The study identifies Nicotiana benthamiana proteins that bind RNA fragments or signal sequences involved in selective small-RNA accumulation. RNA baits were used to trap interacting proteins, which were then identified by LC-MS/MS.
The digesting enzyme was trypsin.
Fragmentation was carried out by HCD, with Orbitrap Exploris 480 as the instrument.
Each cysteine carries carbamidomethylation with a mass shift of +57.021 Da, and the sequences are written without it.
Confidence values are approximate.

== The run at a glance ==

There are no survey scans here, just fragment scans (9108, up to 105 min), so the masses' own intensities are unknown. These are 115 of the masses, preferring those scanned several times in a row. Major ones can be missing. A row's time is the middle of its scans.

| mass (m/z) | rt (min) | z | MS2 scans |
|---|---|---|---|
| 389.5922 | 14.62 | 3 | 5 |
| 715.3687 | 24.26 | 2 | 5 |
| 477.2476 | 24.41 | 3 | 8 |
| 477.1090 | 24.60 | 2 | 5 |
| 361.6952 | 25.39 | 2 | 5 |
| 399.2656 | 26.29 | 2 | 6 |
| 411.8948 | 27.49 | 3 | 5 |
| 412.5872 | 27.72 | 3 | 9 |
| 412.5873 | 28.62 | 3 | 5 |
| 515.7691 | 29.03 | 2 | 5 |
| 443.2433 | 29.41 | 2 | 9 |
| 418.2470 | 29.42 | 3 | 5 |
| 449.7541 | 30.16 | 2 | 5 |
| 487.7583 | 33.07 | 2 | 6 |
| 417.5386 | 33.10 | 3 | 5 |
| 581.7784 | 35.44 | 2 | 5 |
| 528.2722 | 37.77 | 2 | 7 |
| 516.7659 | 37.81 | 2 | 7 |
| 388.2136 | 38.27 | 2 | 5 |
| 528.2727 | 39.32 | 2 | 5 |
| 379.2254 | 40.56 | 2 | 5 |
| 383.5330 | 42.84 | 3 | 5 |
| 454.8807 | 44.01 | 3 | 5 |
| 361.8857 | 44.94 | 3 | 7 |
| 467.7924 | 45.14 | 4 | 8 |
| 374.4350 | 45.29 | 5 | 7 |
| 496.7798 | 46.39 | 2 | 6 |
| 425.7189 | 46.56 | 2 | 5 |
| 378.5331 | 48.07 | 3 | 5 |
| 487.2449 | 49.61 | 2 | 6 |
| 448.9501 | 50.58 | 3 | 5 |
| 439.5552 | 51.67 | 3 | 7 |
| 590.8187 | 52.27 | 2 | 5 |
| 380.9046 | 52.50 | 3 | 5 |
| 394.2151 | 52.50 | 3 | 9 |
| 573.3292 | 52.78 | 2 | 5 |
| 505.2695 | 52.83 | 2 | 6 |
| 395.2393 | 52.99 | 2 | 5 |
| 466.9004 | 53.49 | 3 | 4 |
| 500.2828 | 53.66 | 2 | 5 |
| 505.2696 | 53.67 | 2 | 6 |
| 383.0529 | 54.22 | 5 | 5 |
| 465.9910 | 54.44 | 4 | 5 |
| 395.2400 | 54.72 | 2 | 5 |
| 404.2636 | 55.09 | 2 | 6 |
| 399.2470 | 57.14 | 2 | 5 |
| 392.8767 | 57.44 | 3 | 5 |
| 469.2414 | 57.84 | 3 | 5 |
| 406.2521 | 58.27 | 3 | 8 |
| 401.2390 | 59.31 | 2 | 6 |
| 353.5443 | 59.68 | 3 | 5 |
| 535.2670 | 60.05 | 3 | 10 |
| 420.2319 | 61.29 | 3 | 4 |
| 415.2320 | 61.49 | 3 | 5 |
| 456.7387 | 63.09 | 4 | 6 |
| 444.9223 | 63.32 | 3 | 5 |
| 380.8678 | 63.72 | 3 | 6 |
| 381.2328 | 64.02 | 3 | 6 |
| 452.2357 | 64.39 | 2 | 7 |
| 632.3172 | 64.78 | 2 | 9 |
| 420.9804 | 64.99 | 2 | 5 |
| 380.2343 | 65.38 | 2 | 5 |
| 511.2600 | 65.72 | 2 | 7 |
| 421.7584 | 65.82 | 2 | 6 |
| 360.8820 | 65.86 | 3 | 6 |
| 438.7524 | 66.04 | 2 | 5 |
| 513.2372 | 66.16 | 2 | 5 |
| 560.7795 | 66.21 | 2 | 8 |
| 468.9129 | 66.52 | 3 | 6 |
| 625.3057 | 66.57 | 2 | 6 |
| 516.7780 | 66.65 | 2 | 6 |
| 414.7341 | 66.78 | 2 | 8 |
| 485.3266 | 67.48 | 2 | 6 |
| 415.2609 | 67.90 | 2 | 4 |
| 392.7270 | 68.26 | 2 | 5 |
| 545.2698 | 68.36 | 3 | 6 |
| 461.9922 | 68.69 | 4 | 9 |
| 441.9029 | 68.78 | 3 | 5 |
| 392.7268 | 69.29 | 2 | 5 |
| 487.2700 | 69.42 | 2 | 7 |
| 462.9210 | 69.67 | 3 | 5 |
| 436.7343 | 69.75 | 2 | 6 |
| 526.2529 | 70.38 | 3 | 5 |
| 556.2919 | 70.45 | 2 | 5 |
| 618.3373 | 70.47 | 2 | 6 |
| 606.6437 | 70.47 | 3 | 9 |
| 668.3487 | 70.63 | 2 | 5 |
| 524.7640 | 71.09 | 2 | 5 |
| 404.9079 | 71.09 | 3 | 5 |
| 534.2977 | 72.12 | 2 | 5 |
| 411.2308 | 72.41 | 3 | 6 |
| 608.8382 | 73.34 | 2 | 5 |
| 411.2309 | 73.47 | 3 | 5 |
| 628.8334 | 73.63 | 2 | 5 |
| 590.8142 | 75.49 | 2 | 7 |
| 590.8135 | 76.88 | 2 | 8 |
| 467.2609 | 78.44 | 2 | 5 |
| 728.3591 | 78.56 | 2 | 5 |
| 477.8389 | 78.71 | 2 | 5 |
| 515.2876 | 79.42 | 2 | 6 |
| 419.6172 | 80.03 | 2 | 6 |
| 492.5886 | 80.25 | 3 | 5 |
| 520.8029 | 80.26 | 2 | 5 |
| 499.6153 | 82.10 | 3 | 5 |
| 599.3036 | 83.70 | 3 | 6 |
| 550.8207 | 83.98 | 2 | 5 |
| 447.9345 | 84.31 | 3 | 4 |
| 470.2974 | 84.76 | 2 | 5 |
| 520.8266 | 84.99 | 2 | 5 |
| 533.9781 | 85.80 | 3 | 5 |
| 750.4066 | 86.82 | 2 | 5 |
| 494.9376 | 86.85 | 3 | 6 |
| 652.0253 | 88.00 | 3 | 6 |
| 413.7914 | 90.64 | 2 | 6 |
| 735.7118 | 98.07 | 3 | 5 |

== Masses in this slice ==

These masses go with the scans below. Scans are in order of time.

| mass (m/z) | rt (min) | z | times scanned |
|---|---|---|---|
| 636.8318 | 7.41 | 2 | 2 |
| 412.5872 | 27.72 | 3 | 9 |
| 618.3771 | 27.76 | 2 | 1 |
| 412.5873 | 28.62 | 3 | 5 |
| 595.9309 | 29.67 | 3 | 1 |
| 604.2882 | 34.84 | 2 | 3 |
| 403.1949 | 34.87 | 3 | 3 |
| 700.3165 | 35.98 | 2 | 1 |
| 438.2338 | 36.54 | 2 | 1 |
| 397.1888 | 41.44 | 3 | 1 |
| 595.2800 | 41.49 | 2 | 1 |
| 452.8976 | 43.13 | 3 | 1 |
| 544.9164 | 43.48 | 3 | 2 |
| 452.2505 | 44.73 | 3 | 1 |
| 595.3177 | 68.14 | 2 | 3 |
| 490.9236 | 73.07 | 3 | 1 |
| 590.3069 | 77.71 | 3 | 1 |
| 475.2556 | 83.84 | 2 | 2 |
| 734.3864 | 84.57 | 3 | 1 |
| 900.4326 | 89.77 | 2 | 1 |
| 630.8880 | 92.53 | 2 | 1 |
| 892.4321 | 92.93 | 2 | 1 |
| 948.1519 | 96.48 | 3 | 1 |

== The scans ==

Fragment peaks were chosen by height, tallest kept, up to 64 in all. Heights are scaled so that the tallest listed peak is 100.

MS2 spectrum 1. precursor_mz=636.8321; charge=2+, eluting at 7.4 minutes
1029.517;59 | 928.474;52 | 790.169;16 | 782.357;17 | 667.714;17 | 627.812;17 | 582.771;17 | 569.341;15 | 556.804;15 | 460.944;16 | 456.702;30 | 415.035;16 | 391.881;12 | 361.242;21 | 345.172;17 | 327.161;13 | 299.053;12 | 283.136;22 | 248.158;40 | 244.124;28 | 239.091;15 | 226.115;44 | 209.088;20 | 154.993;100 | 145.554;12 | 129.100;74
Fragment assignments: 248.158 = y2+ +TK, 361.242 = y3+ +I, 569.341 = y5+ +HA, 928.474 = y9+, 1029.517 = y10+ +T, 244.124 = b2+ +DK, 345.172 = b3+ +T, 456.702 = b9++, 129.100 = y1-H2O+, 226.115 = b2-H2O+, 327.161 = b3-H2O+, 627.812 = precursor-H2O++
Proposed peptides:
- DKTGSSQHAITK: very likely

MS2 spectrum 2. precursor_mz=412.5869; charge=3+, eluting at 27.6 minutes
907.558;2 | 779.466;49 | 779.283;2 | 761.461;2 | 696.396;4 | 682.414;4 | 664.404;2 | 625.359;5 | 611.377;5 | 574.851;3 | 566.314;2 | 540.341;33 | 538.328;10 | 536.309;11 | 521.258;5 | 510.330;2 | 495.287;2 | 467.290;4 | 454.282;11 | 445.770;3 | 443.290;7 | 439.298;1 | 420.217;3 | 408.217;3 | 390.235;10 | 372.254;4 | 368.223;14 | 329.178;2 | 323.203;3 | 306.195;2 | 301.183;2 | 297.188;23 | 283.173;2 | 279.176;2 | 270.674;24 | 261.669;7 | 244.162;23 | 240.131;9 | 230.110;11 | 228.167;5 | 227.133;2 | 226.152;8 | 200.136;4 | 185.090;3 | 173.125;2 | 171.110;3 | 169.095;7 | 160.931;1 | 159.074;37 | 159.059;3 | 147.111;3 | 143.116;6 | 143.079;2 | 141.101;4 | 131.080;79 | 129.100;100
Fragment assignments: 147.111 = y1+ +K, 244.162 = y2+ +P, 171.110 = y3++ +P, 226.152 = b2+ +KP, 297.188 = b3+ +A, 611.377 = b6+ +VSK, 306.195 = b6++, 129.100 = y1-H2O+, 227.133 = y2-NH3+, 323.203 = y3-H2O+, 279.176 = b3-H2O+, 536.309 = b11-NH3++
Proposed peptides:
- KPAVSKVPSPPK selected as M+1: toss-up

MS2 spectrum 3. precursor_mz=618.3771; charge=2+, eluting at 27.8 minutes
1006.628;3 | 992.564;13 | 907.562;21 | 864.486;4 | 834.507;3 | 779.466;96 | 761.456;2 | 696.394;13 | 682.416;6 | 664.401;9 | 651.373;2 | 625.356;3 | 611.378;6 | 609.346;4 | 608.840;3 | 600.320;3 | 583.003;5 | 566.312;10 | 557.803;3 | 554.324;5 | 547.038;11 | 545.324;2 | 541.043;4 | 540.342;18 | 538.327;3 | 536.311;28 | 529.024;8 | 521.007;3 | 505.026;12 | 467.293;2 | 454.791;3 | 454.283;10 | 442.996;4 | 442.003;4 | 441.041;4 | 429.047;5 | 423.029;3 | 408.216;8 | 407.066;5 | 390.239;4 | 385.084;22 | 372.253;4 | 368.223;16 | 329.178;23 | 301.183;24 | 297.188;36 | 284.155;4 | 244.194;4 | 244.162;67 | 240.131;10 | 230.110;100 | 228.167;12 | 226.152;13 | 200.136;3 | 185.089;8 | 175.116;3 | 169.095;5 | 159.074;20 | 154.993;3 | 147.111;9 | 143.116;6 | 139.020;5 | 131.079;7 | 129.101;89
Fragment assignments: nothing assigned
Proposed peptides: none found

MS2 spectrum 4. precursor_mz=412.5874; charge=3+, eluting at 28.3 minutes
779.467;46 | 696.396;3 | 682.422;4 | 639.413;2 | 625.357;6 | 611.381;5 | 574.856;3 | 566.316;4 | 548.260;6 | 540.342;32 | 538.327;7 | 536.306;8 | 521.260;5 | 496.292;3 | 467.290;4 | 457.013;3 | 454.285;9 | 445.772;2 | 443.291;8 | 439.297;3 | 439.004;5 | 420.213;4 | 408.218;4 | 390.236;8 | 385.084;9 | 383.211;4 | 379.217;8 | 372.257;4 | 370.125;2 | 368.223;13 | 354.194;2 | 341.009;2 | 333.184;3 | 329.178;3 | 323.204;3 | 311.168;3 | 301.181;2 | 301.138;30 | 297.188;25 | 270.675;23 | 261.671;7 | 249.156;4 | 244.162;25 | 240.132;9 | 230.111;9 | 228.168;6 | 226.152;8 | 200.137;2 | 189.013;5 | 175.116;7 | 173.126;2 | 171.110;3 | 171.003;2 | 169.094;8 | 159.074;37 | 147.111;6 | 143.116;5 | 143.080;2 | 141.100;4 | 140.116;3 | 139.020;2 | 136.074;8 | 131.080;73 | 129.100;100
Fragment assignments: nothing assigned
Proposed peptides: unassigned

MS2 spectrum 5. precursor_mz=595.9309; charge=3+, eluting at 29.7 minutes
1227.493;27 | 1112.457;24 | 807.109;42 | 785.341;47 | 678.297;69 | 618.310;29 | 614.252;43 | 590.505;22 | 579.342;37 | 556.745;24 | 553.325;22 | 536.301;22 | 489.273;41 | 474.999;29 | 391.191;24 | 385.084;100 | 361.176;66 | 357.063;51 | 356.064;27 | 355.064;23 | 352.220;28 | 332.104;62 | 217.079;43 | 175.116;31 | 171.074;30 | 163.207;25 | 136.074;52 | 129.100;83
Fragment assignments: 175.116 = y1+ +R, 361.176 = y3+ +GE, 489.273 = y4+ +K, 618.310 = y5+ +E, 391.191 = y6++ +Y, 1112.457 = y9+ +SDE, 556.745 = y9++, 1227.493 = y10+ +D, 614.252 = y10++, 678.297 = y11++ +K, 785.341 = y13++ +DV, 217.079 = b2+ +TD, 332.104 = b3+ +D, 136.074 = imm Y
Proposed peptides:
- TDDVKDSDEYEKGER: near certain

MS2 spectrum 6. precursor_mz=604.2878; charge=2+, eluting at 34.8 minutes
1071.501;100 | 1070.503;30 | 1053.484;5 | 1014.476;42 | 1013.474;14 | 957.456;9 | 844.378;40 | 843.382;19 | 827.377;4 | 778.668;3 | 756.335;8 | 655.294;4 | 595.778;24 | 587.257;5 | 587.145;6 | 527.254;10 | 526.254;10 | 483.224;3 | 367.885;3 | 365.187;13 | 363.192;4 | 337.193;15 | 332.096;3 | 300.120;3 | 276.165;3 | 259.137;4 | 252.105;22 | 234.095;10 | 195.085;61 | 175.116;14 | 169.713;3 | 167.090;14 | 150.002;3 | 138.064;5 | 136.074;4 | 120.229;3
Fragment assignments: 175.116 = y1+ +R, 276.165 = y2+ +T, 363.192 = y3+ +S, 526.254 = y4+ +Y, 655.294 = y5+ +E, 756.335 = y6+ +T, 1013.474 = y9+ +GIS, 1070.503 = y10+ +G, 195.085 = b2+ +HG, 252.105 = b3+ +G, 365.187 = b4+ +I, 259.137 = y2-NH3+, 234.095 = b3-H2O+, 167.090 = a2+, 337.193 = a4+, 136.074 = imm Y
Proposed peptides:
- HGGISTEYSTR: near certain

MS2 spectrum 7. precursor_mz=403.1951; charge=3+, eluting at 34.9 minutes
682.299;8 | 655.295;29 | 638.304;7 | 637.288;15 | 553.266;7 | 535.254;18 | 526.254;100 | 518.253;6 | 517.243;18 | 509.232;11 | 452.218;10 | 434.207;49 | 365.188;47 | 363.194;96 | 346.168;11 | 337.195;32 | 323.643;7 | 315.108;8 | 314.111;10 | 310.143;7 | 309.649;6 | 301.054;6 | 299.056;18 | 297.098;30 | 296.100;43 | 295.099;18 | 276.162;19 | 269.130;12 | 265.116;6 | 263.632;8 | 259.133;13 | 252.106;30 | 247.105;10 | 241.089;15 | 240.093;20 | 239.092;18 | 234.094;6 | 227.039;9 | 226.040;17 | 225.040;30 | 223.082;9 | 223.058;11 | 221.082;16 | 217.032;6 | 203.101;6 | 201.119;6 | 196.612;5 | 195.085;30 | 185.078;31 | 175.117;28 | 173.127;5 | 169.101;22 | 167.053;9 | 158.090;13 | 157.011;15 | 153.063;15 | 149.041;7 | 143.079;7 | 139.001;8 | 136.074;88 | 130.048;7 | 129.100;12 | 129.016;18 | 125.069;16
Same neutral mass as scan 6, at another charge and at about the same time. Recurring here: that scan's b2+, b3+, b4+, y1+, y2+, y3+, y4+ and y5+.
Fragment assignments: 175.117 = y1+ +R, 276.162 = y2+ +T, 363.194 = y3+ +S, 526.254 = y4+ +Y, 263.632 = y4++, 655.295 = y5+ +E, 195.085 = b2+ +HG, 252.106 = b3+ +G, 365.188 = b4+ +I, 452.218 = b5+ +S, 553.266 = b6+ +T, 682.299 = b7+ +E, 158.090 = y1-NH3+, 346.168 = y3-NH3+, 509.232 = y4-NH3+, 637.288 = y5-H2O+, 234.094 = b3-H2O+, 434.207 = b5-H2O+, 535.254 = b6-H2O+, 337.195 = a4+, 173.127 = internal IS-CO, 201.119 = internal IS, 136.074 = imm Y
Proposed peptides:
- HGGISTEYSTR: near certain

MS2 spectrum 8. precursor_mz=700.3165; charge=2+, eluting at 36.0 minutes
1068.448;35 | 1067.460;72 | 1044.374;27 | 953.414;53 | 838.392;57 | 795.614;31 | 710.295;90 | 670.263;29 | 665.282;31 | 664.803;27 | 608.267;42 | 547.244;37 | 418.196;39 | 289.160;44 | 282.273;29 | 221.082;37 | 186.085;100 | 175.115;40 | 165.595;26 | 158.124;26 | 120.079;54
Fragment assignments: 175.115 = y1+ +R, 289.160 = y2+ +N, 547.244 = y4+ +EE, 710.295 = y5+ +Y, 838.392 = y6+ +K, 953.414 = y7+ +D, 1067.460 = y8+ +N, 664.803 = y10++ +NF, 186.085 = b2+ +AN, 418.196 = b7-H2O++, 120.079 = imm F
Proposed peptides:
- ANFNDKYEENR: near certain

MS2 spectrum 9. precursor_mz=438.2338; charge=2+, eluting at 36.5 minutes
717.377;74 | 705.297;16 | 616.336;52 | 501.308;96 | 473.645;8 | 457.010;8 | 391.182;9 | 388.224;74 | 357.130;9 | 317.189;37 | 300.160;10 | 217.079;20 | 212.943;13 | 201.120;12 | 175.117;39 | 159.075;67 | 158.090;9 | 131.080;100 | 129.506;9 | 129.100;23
Fragment assignments: 175.117 = y1+ +R, 317.189 = y3+ +AA, 388.224 = y4+ +A, 501.308 = y5+ +L, 616.336 = y6+ +D, 717.377 = y7+ +T, 159.075 = b2+ +SA, 158.090 = y1-NH3+, 300.160 = y6-NH3++, 131.080 = a2+, 217.079 = internal TD
Proposed peptides:
- SATDLAAAR: near certain

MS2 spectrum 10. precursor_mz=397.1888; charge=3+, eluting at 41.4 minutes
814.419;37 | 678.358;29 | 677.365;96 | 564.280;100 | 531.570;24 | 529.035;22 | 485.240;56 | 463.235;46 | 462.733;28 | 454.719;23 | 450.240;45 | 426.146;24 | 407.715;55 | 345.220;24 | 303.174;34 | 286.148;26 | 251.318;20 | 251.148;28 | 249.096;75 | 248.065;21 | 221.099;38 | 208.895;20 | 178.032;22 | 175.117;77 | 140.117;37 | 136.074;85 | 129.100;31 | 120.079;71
Fragment assignments: 175.117 = y1+ +R, 303.174 = y2+ +Q, 450.240 = y3+ +F, 564.280 = y4+ +N, 677.365 = y5+ +L, 814.419 = y6+ +H, 407.715 = y6++, 248.065 = b2+ +SC, 286.148 = y2-NH3+, 463.235 = y7-NH3++, 251.148 = internal HL, 120.079 = imm F
Proposed peptides:
- SCQHLNFQR: near certain

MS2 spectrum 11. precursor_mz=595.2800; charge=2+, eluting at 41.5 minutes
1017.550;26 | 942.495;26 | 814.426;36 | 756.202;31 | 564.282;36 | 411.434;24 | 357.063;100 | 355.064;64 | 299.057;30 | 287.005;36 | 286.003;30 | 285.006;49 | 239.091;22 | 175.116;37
Same neutral mass as scan 10, in a different charge state and at about the same time. Recurring here: that scan's y1+, y4+ and y6+.
Fragment assignments: 175.116 = y1+ +R, 564.282 = y4+ +NFQ, 814.426 = y6+ +HL, 942.495 = y7+ +Q
Proposed peptides:
- SCQHLNFQR: near certain

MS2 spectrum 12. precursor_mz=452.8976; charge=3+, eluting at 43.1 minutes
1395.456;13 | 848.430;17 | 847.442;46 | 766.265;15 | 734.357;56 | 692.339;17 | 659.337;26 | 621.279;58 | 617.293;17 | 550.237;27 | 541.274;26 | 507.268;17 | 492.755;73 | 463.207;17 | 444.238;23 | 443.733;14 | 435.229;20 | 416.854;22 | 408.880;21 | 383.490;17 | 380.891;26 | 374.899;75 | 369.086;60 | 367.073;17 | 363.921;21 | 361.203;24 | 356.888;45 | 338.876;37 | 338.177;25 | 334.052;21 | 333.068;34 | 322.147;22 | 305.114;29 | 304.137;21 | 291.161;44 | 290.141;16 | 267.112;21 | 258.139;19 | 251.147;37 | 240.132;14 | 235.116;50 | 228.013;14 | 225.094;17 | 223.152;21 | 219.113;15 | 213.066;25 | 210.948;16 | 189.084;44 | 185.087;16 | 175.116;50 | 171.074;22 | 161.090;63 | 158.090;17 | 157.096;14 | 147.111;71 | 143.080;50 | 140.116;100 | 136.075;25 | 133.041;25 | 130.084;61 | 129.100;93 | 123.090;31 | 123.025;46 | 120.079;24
Fragment assignments: 147.111 = y1+ +K, 291.161 = y3+ +GS, 463.207 = y5+ +GD, 550.237 = y6+ +S, 621.279 = y7+ +A, 734.357 = y8+ +L, 847.442 = y9+ +L, 492.755 = y10++ +H, 541.274 = y11++ +P, 189.084 = b2+ +ST, 129.100 = y1-H2O+, 130.084 = y1-NH3+, 267.112 = y6-NH3++, 171.074 = b2-H2O+, 161.090 = a2+, 304.137 = internal SPH-H2O, 322.147 = internal SPH, 435.229 = internal SPHL
Proposed peptides:
- STSPHLLASGDGSK: near certain

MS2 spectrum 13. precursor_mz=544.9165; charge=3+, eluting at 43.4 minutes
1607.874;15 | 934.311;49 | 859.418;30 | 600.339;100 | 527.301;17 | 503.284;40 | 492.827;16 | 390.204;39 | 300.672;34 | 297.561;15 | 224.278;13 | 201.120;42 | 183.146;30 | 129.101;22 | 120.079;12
Fragment assignments: 390.204 = y3+ +SQR, 503.284 = y4+ +I, 600.339 = y5+ +P, 300.672 = y5++, 934.311 = b8+, 201.120 = internal IS
Proposed peptides:
- KTEDDDDDVPISQR: very likely

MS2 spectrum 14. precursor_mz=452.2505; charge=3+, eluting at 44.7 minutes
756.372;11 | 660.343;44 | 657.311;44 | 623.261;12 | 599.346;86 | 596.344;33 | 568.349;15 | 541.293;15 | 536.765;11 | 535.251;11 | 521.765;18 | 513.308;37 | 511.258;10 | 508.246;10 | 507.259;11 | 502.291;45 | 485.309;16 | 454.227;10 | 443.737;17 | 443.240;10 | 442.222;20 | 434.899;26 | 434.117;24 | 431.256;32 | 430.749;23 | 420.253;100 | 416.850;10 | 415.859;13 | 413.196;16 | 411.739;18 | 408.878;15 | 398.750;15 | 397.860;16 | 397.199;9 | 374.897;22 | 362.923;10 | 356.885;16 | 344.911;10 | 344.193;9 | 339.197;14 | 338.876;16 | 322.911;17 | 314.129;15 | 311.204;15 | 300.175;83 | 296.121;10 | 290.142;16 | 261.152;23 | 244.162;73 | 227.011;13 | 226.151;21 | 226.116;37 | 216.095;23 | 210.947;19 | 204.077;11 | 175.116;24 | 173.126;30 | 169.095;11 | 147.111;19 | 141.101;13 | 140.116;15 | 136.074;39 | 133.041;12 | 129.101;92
Fragment assignments: 147.111 = y1+ +K, 261.152 = y2+ +N, 431.256 = y4+ +GL, 502.291 = y5+ +A, 599.346 = y6+ +P, 300.175 = y6++, 216.095 = b2+ +SQ, 657.311 = b6+, 756.372 = b7+ +V, 129.101 = y1-H2O+, 454.227 = b9-NH3++, 226.116 = internal PAG, 296.121 = internal PSE-H2O, 314.129 = internal PSE, 339.197 = internal PAGL, 397.199 = internal EVPA, 413.196 = internal PSEV, 442.222 = internal KPSE
Proposed peptides:
- SQKPSEVPAGLNK: near certain

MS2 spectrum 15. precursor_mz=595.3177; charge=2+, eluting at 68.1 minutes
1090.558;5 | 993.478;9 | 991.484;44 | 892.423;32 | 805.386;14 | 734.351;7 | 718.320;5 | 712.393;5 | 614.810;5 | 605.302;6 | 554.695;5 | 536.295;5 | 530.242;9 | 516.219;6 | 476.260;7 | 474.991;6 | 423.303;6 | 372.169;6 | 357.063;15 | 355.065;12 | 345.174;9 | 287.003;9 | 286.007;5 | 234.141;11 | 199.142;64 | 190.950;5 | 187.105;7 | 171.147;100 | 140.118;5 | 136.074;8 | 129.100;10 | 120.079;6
Fragment assignments: 234.141 = y2+ +SK, 476.260 = y4+ +LE, 605.302 = y5+ +E, 734.351 = y6+ +E, 805.386 = y7+ +A, 892.423 = y8+ +S, 991.484 = y9+ +V, 1090.558 = y10+ +V, 199.142 = b2+ +VV, 129.100 = y1-H2O+, 345.174 = y3-H2O+, 171.147 = a2+, 187.105 = internal VS
Proposed peptides:
- VVVSAEELESK: near certain

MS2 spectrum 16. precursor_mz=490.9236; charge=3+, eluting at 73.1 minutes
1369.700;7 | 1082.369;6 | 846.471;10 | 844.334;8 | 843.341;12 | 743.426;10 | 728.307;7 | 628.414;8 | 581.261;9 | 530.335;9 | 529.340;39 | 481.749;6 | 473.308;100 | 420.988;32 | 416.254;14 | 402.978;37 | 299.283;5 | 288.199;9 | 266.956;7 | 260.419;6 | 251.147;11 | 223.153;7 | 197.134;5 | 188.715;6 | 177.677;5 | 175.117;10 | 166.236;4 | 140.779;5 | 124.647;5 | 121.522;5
Fragment assignments: 175.117 = y1+ +R, 288.199 = y2+ +L, 416.254 = y3+ +Q, 529.340 = y4+ +L, 628.414 = y5+ +V, 743.426 = y6+ +D, 251.147 = b2+ +HL, 728.307 = b7+, 843.341 = b8+ +D, 581.261 = b6-H2O+, 223.153 = a2+
Proposed peptides:
- HLSSSSEDVLQLR: near certain

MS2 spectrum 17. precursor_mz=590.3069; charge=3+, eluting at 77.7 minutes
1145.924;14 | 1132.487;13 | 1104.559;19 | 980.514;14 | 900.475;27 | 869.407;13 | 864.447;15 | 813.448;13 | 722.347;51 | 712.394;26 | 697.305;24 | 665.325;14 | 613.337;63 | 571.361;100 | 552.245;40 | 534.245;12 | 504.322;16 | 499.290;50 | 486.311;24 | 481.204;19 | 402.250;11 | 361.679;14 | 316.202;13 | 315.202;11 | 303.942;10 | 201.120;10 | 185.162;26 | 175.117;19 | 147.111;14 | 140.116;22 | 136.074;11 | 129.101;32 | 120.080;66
Fragment assignments: 175.117 = y1+ +R, 499.290 = y4+ +PNI, 613.337 = y5+ +N, 712.394 = y6+ +V, 813.448 = y7+ +T, 900.475 = y8+ +S, 1104.559 = y10+ +GF, 481.204 = b4+, 552.245 = b5+ +A, 665.325 = b6+ +I, 722.347 = b7+ +G, 361.679 = b7++, 869.407 = b8+ +F, 201.120 = internal TV, 120.080 = imm F
Proposed peptides:
- HSQQAIGFSTVNPNIR: near certain

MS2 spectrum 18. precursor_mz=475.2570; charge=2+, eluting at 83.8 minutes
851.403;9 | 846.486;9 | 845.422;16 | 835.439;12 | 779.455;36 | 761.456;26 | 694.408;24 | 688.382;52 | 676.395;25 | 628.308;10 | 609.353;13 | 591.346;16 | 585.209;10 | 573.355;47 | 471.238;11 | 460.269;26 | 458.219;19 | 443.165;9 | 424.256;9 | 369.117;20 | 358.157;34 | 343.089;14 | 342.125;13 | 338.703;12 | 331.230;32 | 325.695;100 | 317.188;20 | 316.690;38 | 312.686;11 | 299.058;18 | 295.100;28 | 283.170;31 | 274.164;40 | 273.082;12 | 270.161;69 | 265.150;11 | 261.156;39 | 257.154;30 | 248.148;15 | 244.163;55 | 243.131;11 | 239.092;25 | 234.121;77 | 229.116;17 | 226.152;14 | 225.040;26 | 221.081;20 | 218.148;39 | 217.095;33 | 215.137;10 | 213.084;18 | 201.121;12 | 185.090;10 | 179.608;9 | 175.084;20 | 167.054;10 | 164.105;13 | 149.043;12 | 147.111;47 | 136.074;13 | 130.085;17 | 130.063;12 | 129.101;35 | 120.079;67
Fragment assignments: 147.111 = y1+ +K, 218.148 = y2+ +A, 331.230 = y3+ +L, 460.269 = y4+ +E, 573.355 = y5+ +L, 688.382 = y6+ +D, 835.439 = y7+ +F, 129.101 = y1-H2O+, 130.085 = y1-NH3+, 201.121 = y2-NH3+, 234.121 = a2+, 358.157 = internal DLE, 471.238 = internal DLEL, 120.079 = imm F
Proposed peptides:
- NFDLELAK: very likely

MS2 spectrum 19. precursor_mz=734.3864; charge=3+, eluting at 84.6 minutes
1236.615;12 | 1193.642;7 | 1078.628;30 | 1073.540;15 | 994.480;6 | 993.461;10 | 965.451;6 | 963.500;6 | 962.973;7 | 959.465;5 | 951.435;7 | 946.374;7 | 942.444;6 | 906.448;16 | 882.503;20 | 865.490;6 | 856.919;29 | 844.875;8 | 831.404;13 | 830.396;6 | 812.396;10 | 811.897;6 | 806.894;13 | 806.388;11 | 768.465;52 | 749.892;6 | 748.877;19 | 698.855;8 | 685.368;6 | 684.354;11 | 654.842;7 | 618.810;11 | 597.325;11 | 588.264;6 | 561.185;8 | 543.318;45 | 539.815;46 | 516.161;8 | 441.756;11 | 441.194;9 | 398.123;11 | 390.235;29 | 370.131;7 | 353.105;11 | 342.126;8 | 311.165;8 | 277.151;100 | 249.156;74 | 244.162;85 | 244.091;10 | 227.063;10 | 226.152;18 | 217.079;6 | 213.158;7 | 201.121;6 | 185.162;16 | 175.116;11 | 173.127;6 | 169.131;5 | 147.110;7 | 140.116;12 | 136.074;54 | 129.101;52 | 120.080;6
Fragment assignments: 175.116 = y1+ +R, 543.318 = y5+, 768.465 = y7+ +PK, 882.503 = y8+ +N, 441.756 = y8++, 1078.628 = y10+ +PV, 539.815 = y10++, 1193.642 = y11+ +D, 597.325 = y11++, 654.842 = y12++ +D, 748.877 = y14++ +TS, 806.388 = y15++ +D, 856.919 = y16++ +T, 906.448 = y17++ +V, 962.973 = y18++ +I, 277.151 = b2+ +IY, 390.235 = b3+ +I, 865.490 = y8-NH3+, 249.156 = a2+, 173.127 = internal VT-CO, 185.162 = internal IV-CO, 201.121 = internal VT, 213.158 = internal IV, 217.079 = internal TD, 226.152 = internal PK, 311.165 = internal PVN, 136.074 = imm Y, 806.894 = y15++ isotope
Proposed peptides:
- IYIVTDTSDDPVNPKPGTLR: near certain

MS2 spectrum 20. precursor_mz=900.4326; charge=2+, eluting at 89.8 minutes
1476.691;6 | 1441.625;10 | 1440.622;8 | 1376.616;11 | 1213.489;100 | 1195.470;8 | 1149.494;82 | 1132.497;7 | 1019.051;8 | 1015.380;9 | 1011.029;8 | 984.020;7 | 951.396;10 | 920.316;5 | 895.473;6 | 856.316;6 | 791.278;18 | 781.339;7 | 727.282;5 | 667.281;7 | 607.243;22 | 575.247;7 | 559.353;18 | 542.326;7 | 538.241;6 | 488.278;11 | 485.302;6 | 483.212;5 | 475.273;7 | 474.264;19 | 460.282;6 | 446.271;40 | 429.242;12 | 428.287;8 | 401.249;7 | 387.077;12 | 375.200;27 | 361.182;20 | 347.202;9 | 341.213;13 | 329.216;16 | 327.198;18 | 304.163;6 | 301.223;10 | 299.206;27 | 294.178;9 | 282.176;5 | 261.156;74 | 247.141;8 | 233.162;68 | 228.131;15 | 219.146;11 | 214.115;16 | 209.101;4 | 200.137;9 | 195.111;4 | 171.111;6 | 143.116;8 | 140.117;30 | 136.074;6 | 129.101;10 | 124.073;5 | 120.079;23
Fragment assignments: 294.178 = y2+ +FK, 538.241 = y4+ +DE, 667.281 = y5+ +E, 781.339 = y6+ +N, 1015.380 = y8+ +SM[Oxidation], 1213.489 = y10+ +PT, 607.243 = y10++, 1440.622 = y13+ +GGI, 261.156 = b2+ +IF, 474.264 = b5+ +VGG, 129.101 = y1-H2O+, 951.396 = y8-CH4SO+, 1149.494 = y10-CH4SO+, 1195.470 = y10-H2O+, 575.247 = y10-CH4SO++, 1376.616 = y13-CH4SO+, 233.162 = a2+, 446.271 = a5+, 214.115 = internal VGG, 228.131 = internal GGI, 304.163 = internal FVG, 327.198 = internal VGGI, 361.182 = internal FVGG, 120.079 = imm F, 1441.625 = y13+ isotope
Proposed peptides:
- IFVGGIPTSM[Oxidation]NEDEFK: near certain

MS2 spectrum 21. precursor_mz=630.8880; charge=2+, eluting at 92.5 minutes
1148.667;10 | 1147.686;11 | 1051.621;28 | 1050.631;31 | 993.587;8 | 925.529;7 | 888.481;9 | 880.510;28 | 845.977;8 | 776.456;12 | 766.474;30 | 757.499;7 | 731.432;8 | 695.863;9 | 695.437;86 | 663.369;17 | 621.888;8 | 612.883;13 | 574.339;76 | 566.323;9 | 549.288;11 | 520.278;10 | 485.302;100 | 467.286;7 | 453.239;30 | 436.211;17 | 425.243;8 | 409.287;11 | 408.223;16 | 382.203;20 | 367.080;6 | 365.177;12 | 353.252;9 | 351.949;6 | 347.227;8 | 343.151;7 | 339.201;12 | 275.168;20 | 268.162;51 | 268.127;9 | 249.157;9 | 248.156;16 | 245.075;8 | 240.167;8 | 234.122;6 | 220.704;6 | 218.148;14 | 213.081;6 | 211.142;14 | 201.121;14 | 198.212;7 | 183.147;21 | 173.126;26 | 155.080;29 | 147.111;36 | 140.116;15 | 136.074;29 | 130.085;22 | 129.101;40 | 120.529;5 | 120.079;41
Fragment assignments: 147.111 = y1+ +K, 218.148 = y2+ +A, 275.168 = y3+ +G, 485.302 = y5+ +PL, 695.437 = y7+ +PI, 766.474 = y8+ +A, 880.510 = y9+ +N, 574.339 = y12++ +PGL, 211.142 = b2+ +IP, 268.162 = b3+ +G, 566.323 = b6+ +LNA, 663.369 = b7+ +P, 776.456 = b8+ +I, 129.101 = y1-H2O+, 130.085 = y1-NH3+, 201.121 = y2-NH3+, 183.147 = a2+, 240.167 = a3+, 155.080 = internal PG, 339.201 = internal PLGA, 382.203 = internal PGLN, 453.239 = internal PGLNA
Proposed peptides:
- IPGLNAPIPLGAK: near certain

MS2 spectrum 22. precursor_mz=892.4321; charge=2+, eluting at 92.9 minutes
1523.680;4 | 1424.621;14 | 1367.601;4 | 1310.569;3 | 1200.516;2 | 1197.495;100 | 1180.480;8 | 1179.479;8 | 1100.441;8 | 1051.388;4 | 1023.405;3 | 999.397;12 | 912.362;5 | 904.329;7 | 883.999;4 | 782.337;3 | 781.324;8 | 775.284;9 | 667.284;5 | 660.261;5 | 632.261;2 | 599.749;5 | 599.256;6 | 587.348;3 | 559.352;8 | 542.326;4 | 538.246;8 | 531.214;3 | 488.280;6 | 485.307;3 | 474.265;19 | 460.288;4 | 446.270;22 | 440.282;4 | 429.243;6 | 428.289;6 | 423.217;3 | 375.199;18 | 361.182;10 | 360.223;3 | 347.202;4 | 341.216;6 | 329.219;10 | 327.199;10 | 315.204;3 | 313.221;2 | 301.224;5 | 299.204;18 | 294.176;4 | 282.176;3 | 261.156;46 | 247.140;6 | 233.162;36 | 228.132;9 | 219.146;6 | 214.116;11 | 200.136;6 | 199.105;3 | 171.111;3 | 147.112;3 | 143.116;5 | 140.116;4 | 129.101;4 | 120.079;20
Relative to scan 20, this peptide measures about 16.00 Da lighter. Shared peaks include that scan's b2+, b5+, y2+, y4+, y5+ and y6+. Shifted by that mass, divided by the ion's charge: scan 20's y8+ to 999.397, y10+ to 1197.495, y10++ to 599.256, y13+ to 1424.621.
Fragment assignments: 147.112 = y1+ +K, 294.176 = y2+ +F, 423.217 = y3+ +E, 538.246 = y4+ +D, 667.284 = y5+ +E, 781.324 = y6+ +N, 912.362 = y7+ +M, 999.397 = y8+ +S, 1100.441 = y9+ +T, 1197.495 = y10+ +P, 599.256 = y10++, 1310.569 = y11+ +I, 1367.601 = y12+ +G, 1424.621 = y13+ +G, 1523.680 = y14+ +V, 261.156 = b2+ +IF, 360.223 = b3+ +V, 474.265 = b5+ +GG, 587.348 = b6+ +I, 129.101 = y1-H2O+, 1179.479 = y10-H2O+, 1180.480 = y10-NH3+, 233.162 = a2+, 446.270 = a5+, 559.352 = a6+, 143.116 = internal GI-CO, 171.111 = internal GI, 199.105 = internal PT, 214.116 = internal VGG, 219.146 = internal FV-CO, 228.132 = internal GGI, 247.140 = internal FV, 327.199 = internal VGGI, 361.182 = internal FVGG, 531.214 = internal PTSMN, 660.261 = internal PTSMNE, 120.079 = imm F
Proposed peptides:
- IFVGGIPTSMNEDEFK: near certain

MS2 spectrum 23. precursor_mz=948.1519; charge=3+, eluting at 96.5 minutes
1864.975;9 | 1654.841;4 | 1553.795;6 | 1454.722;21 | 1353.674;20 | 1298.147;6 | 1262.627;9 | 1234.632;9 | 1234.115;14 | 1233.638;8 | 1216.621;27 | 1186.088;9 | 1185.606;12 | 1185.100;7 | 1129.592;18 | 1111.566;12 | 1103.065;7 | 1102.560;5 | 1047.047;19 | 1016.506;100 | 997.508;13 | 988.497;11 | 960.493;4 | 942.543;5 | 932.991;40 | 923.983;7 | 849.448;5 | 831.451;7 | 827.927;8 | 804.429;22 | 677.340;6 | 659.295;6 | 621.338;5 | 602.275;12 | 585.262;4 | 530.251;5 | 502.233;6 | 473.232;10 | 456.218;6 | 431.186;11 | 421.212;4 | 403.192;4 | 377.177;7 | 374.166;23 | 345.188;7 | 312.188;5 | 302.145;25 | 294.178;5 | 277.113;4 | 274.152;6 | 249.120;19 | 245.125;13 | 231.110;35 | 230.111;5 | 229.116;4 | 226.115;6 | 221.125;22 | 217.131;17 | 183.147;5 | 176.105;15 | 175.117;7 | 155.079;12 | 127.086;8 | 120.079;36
Fragment assignments: 175.117 = y1+ +R, 804.429 = y7+, 1016.506 = y9+ +PD, 1129.592 = y10+ +I, 1216.621 = y11+ +S, 1353.674 = y12+ +H, 677.340 = y12++, 1454.722 = y13+ +T, 1553.795 = y14+ +V, 1654.841 = y15+ +T, 827.927 = y15++, 1864.975 = y17+ +PI, 932.991 = y17++, 997.508 = y18++ +E, 1047.047 = y19++ +V, 1111.566 = y20++ +E, 1185.100 = y21++ +F, 249.120 = b2+ +FT, 377.177 = b4+ +AG, 923.983 = y17-H2O++, 988.497 = y18-H2O++, 1102.560 = y20-H2O++, 231.110 = b2-H2O+, 302.145 = b3-H2O+, 456.218 = b5-H2O+, 221.125 = a2+, 127.086 = internal GP-CO, 155.079 = internal GP, 217.131 = internal PF-CO, 226.115 = internal AGP, 229.116 = internal EV, 230.111 = internal TAG, 245.125 = internal PF, 277.113 = internal FE, 294.178 = internal PIT-H2O, 312.188 = internal PIT, 374.166 = internal PFE, 431.186 = internal GPFE, 473.232 = internal PFEV, 602.275 = internal PFEVE, 120.079 = imm F, 1103.065 = y20-H2O++ isotope, 1185.606 = y21++ isotope
Proposed peptides:
- FTAGPFEVEPITVTHSIPDCSGIVLR: near certain

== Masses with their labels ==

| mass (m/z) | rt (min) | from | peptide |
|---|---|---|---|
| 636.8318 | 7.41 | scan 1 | DKTGSSQHAITK |
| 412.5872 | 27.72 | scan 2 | KPAVSKVPSPPK selected as M+1 (uncertain) |
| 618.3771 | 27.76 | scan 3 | unknown |
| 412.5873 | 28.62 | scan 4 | unknown |
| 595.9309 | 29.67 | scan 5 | TDDVKDSDEYEKGER |
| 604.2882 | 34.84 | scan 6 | HGGISTEYSTR |
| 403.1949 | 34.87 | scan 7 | HGGISTEYSTR |
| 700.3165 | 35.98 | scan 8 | ANFNDKYEENR |
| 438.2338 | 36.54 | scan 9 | SATDLAAAR |
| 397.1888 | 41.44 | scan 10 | SCQHLNFQR |
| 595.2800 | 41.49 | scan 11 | SCQHLNFQR |
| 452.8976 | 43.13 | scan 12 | STSPHLLASGDGSK |
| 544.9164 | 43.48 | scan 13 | KTEDDDDDVPISQR |
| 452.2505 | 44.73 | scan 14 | SQKPSEVPAGLNK |
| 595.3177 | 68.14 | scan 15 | VVVSAEELESK |
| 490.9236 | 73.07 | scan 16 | HLSSSSEDVLQLR |
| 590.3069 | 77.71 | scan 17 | HSQQAIGFSTVNPNIR |
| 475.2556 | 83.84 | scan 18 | NFDLELAK |
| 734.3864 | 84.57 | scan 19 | IYIVTDTSDDPVNPKPGTLR |
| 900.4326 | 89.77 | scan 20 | IFVGGIPTSM[Oxidation]NEDEFK |
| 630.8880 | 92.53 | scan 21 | IPGLNAPIPLGAK |
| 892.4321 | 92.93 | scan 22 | IFVGGIPTSMNEDEFK |
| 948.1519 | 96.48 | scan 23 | FTAGPFEVEPITVTHSIPDCSGIVLR |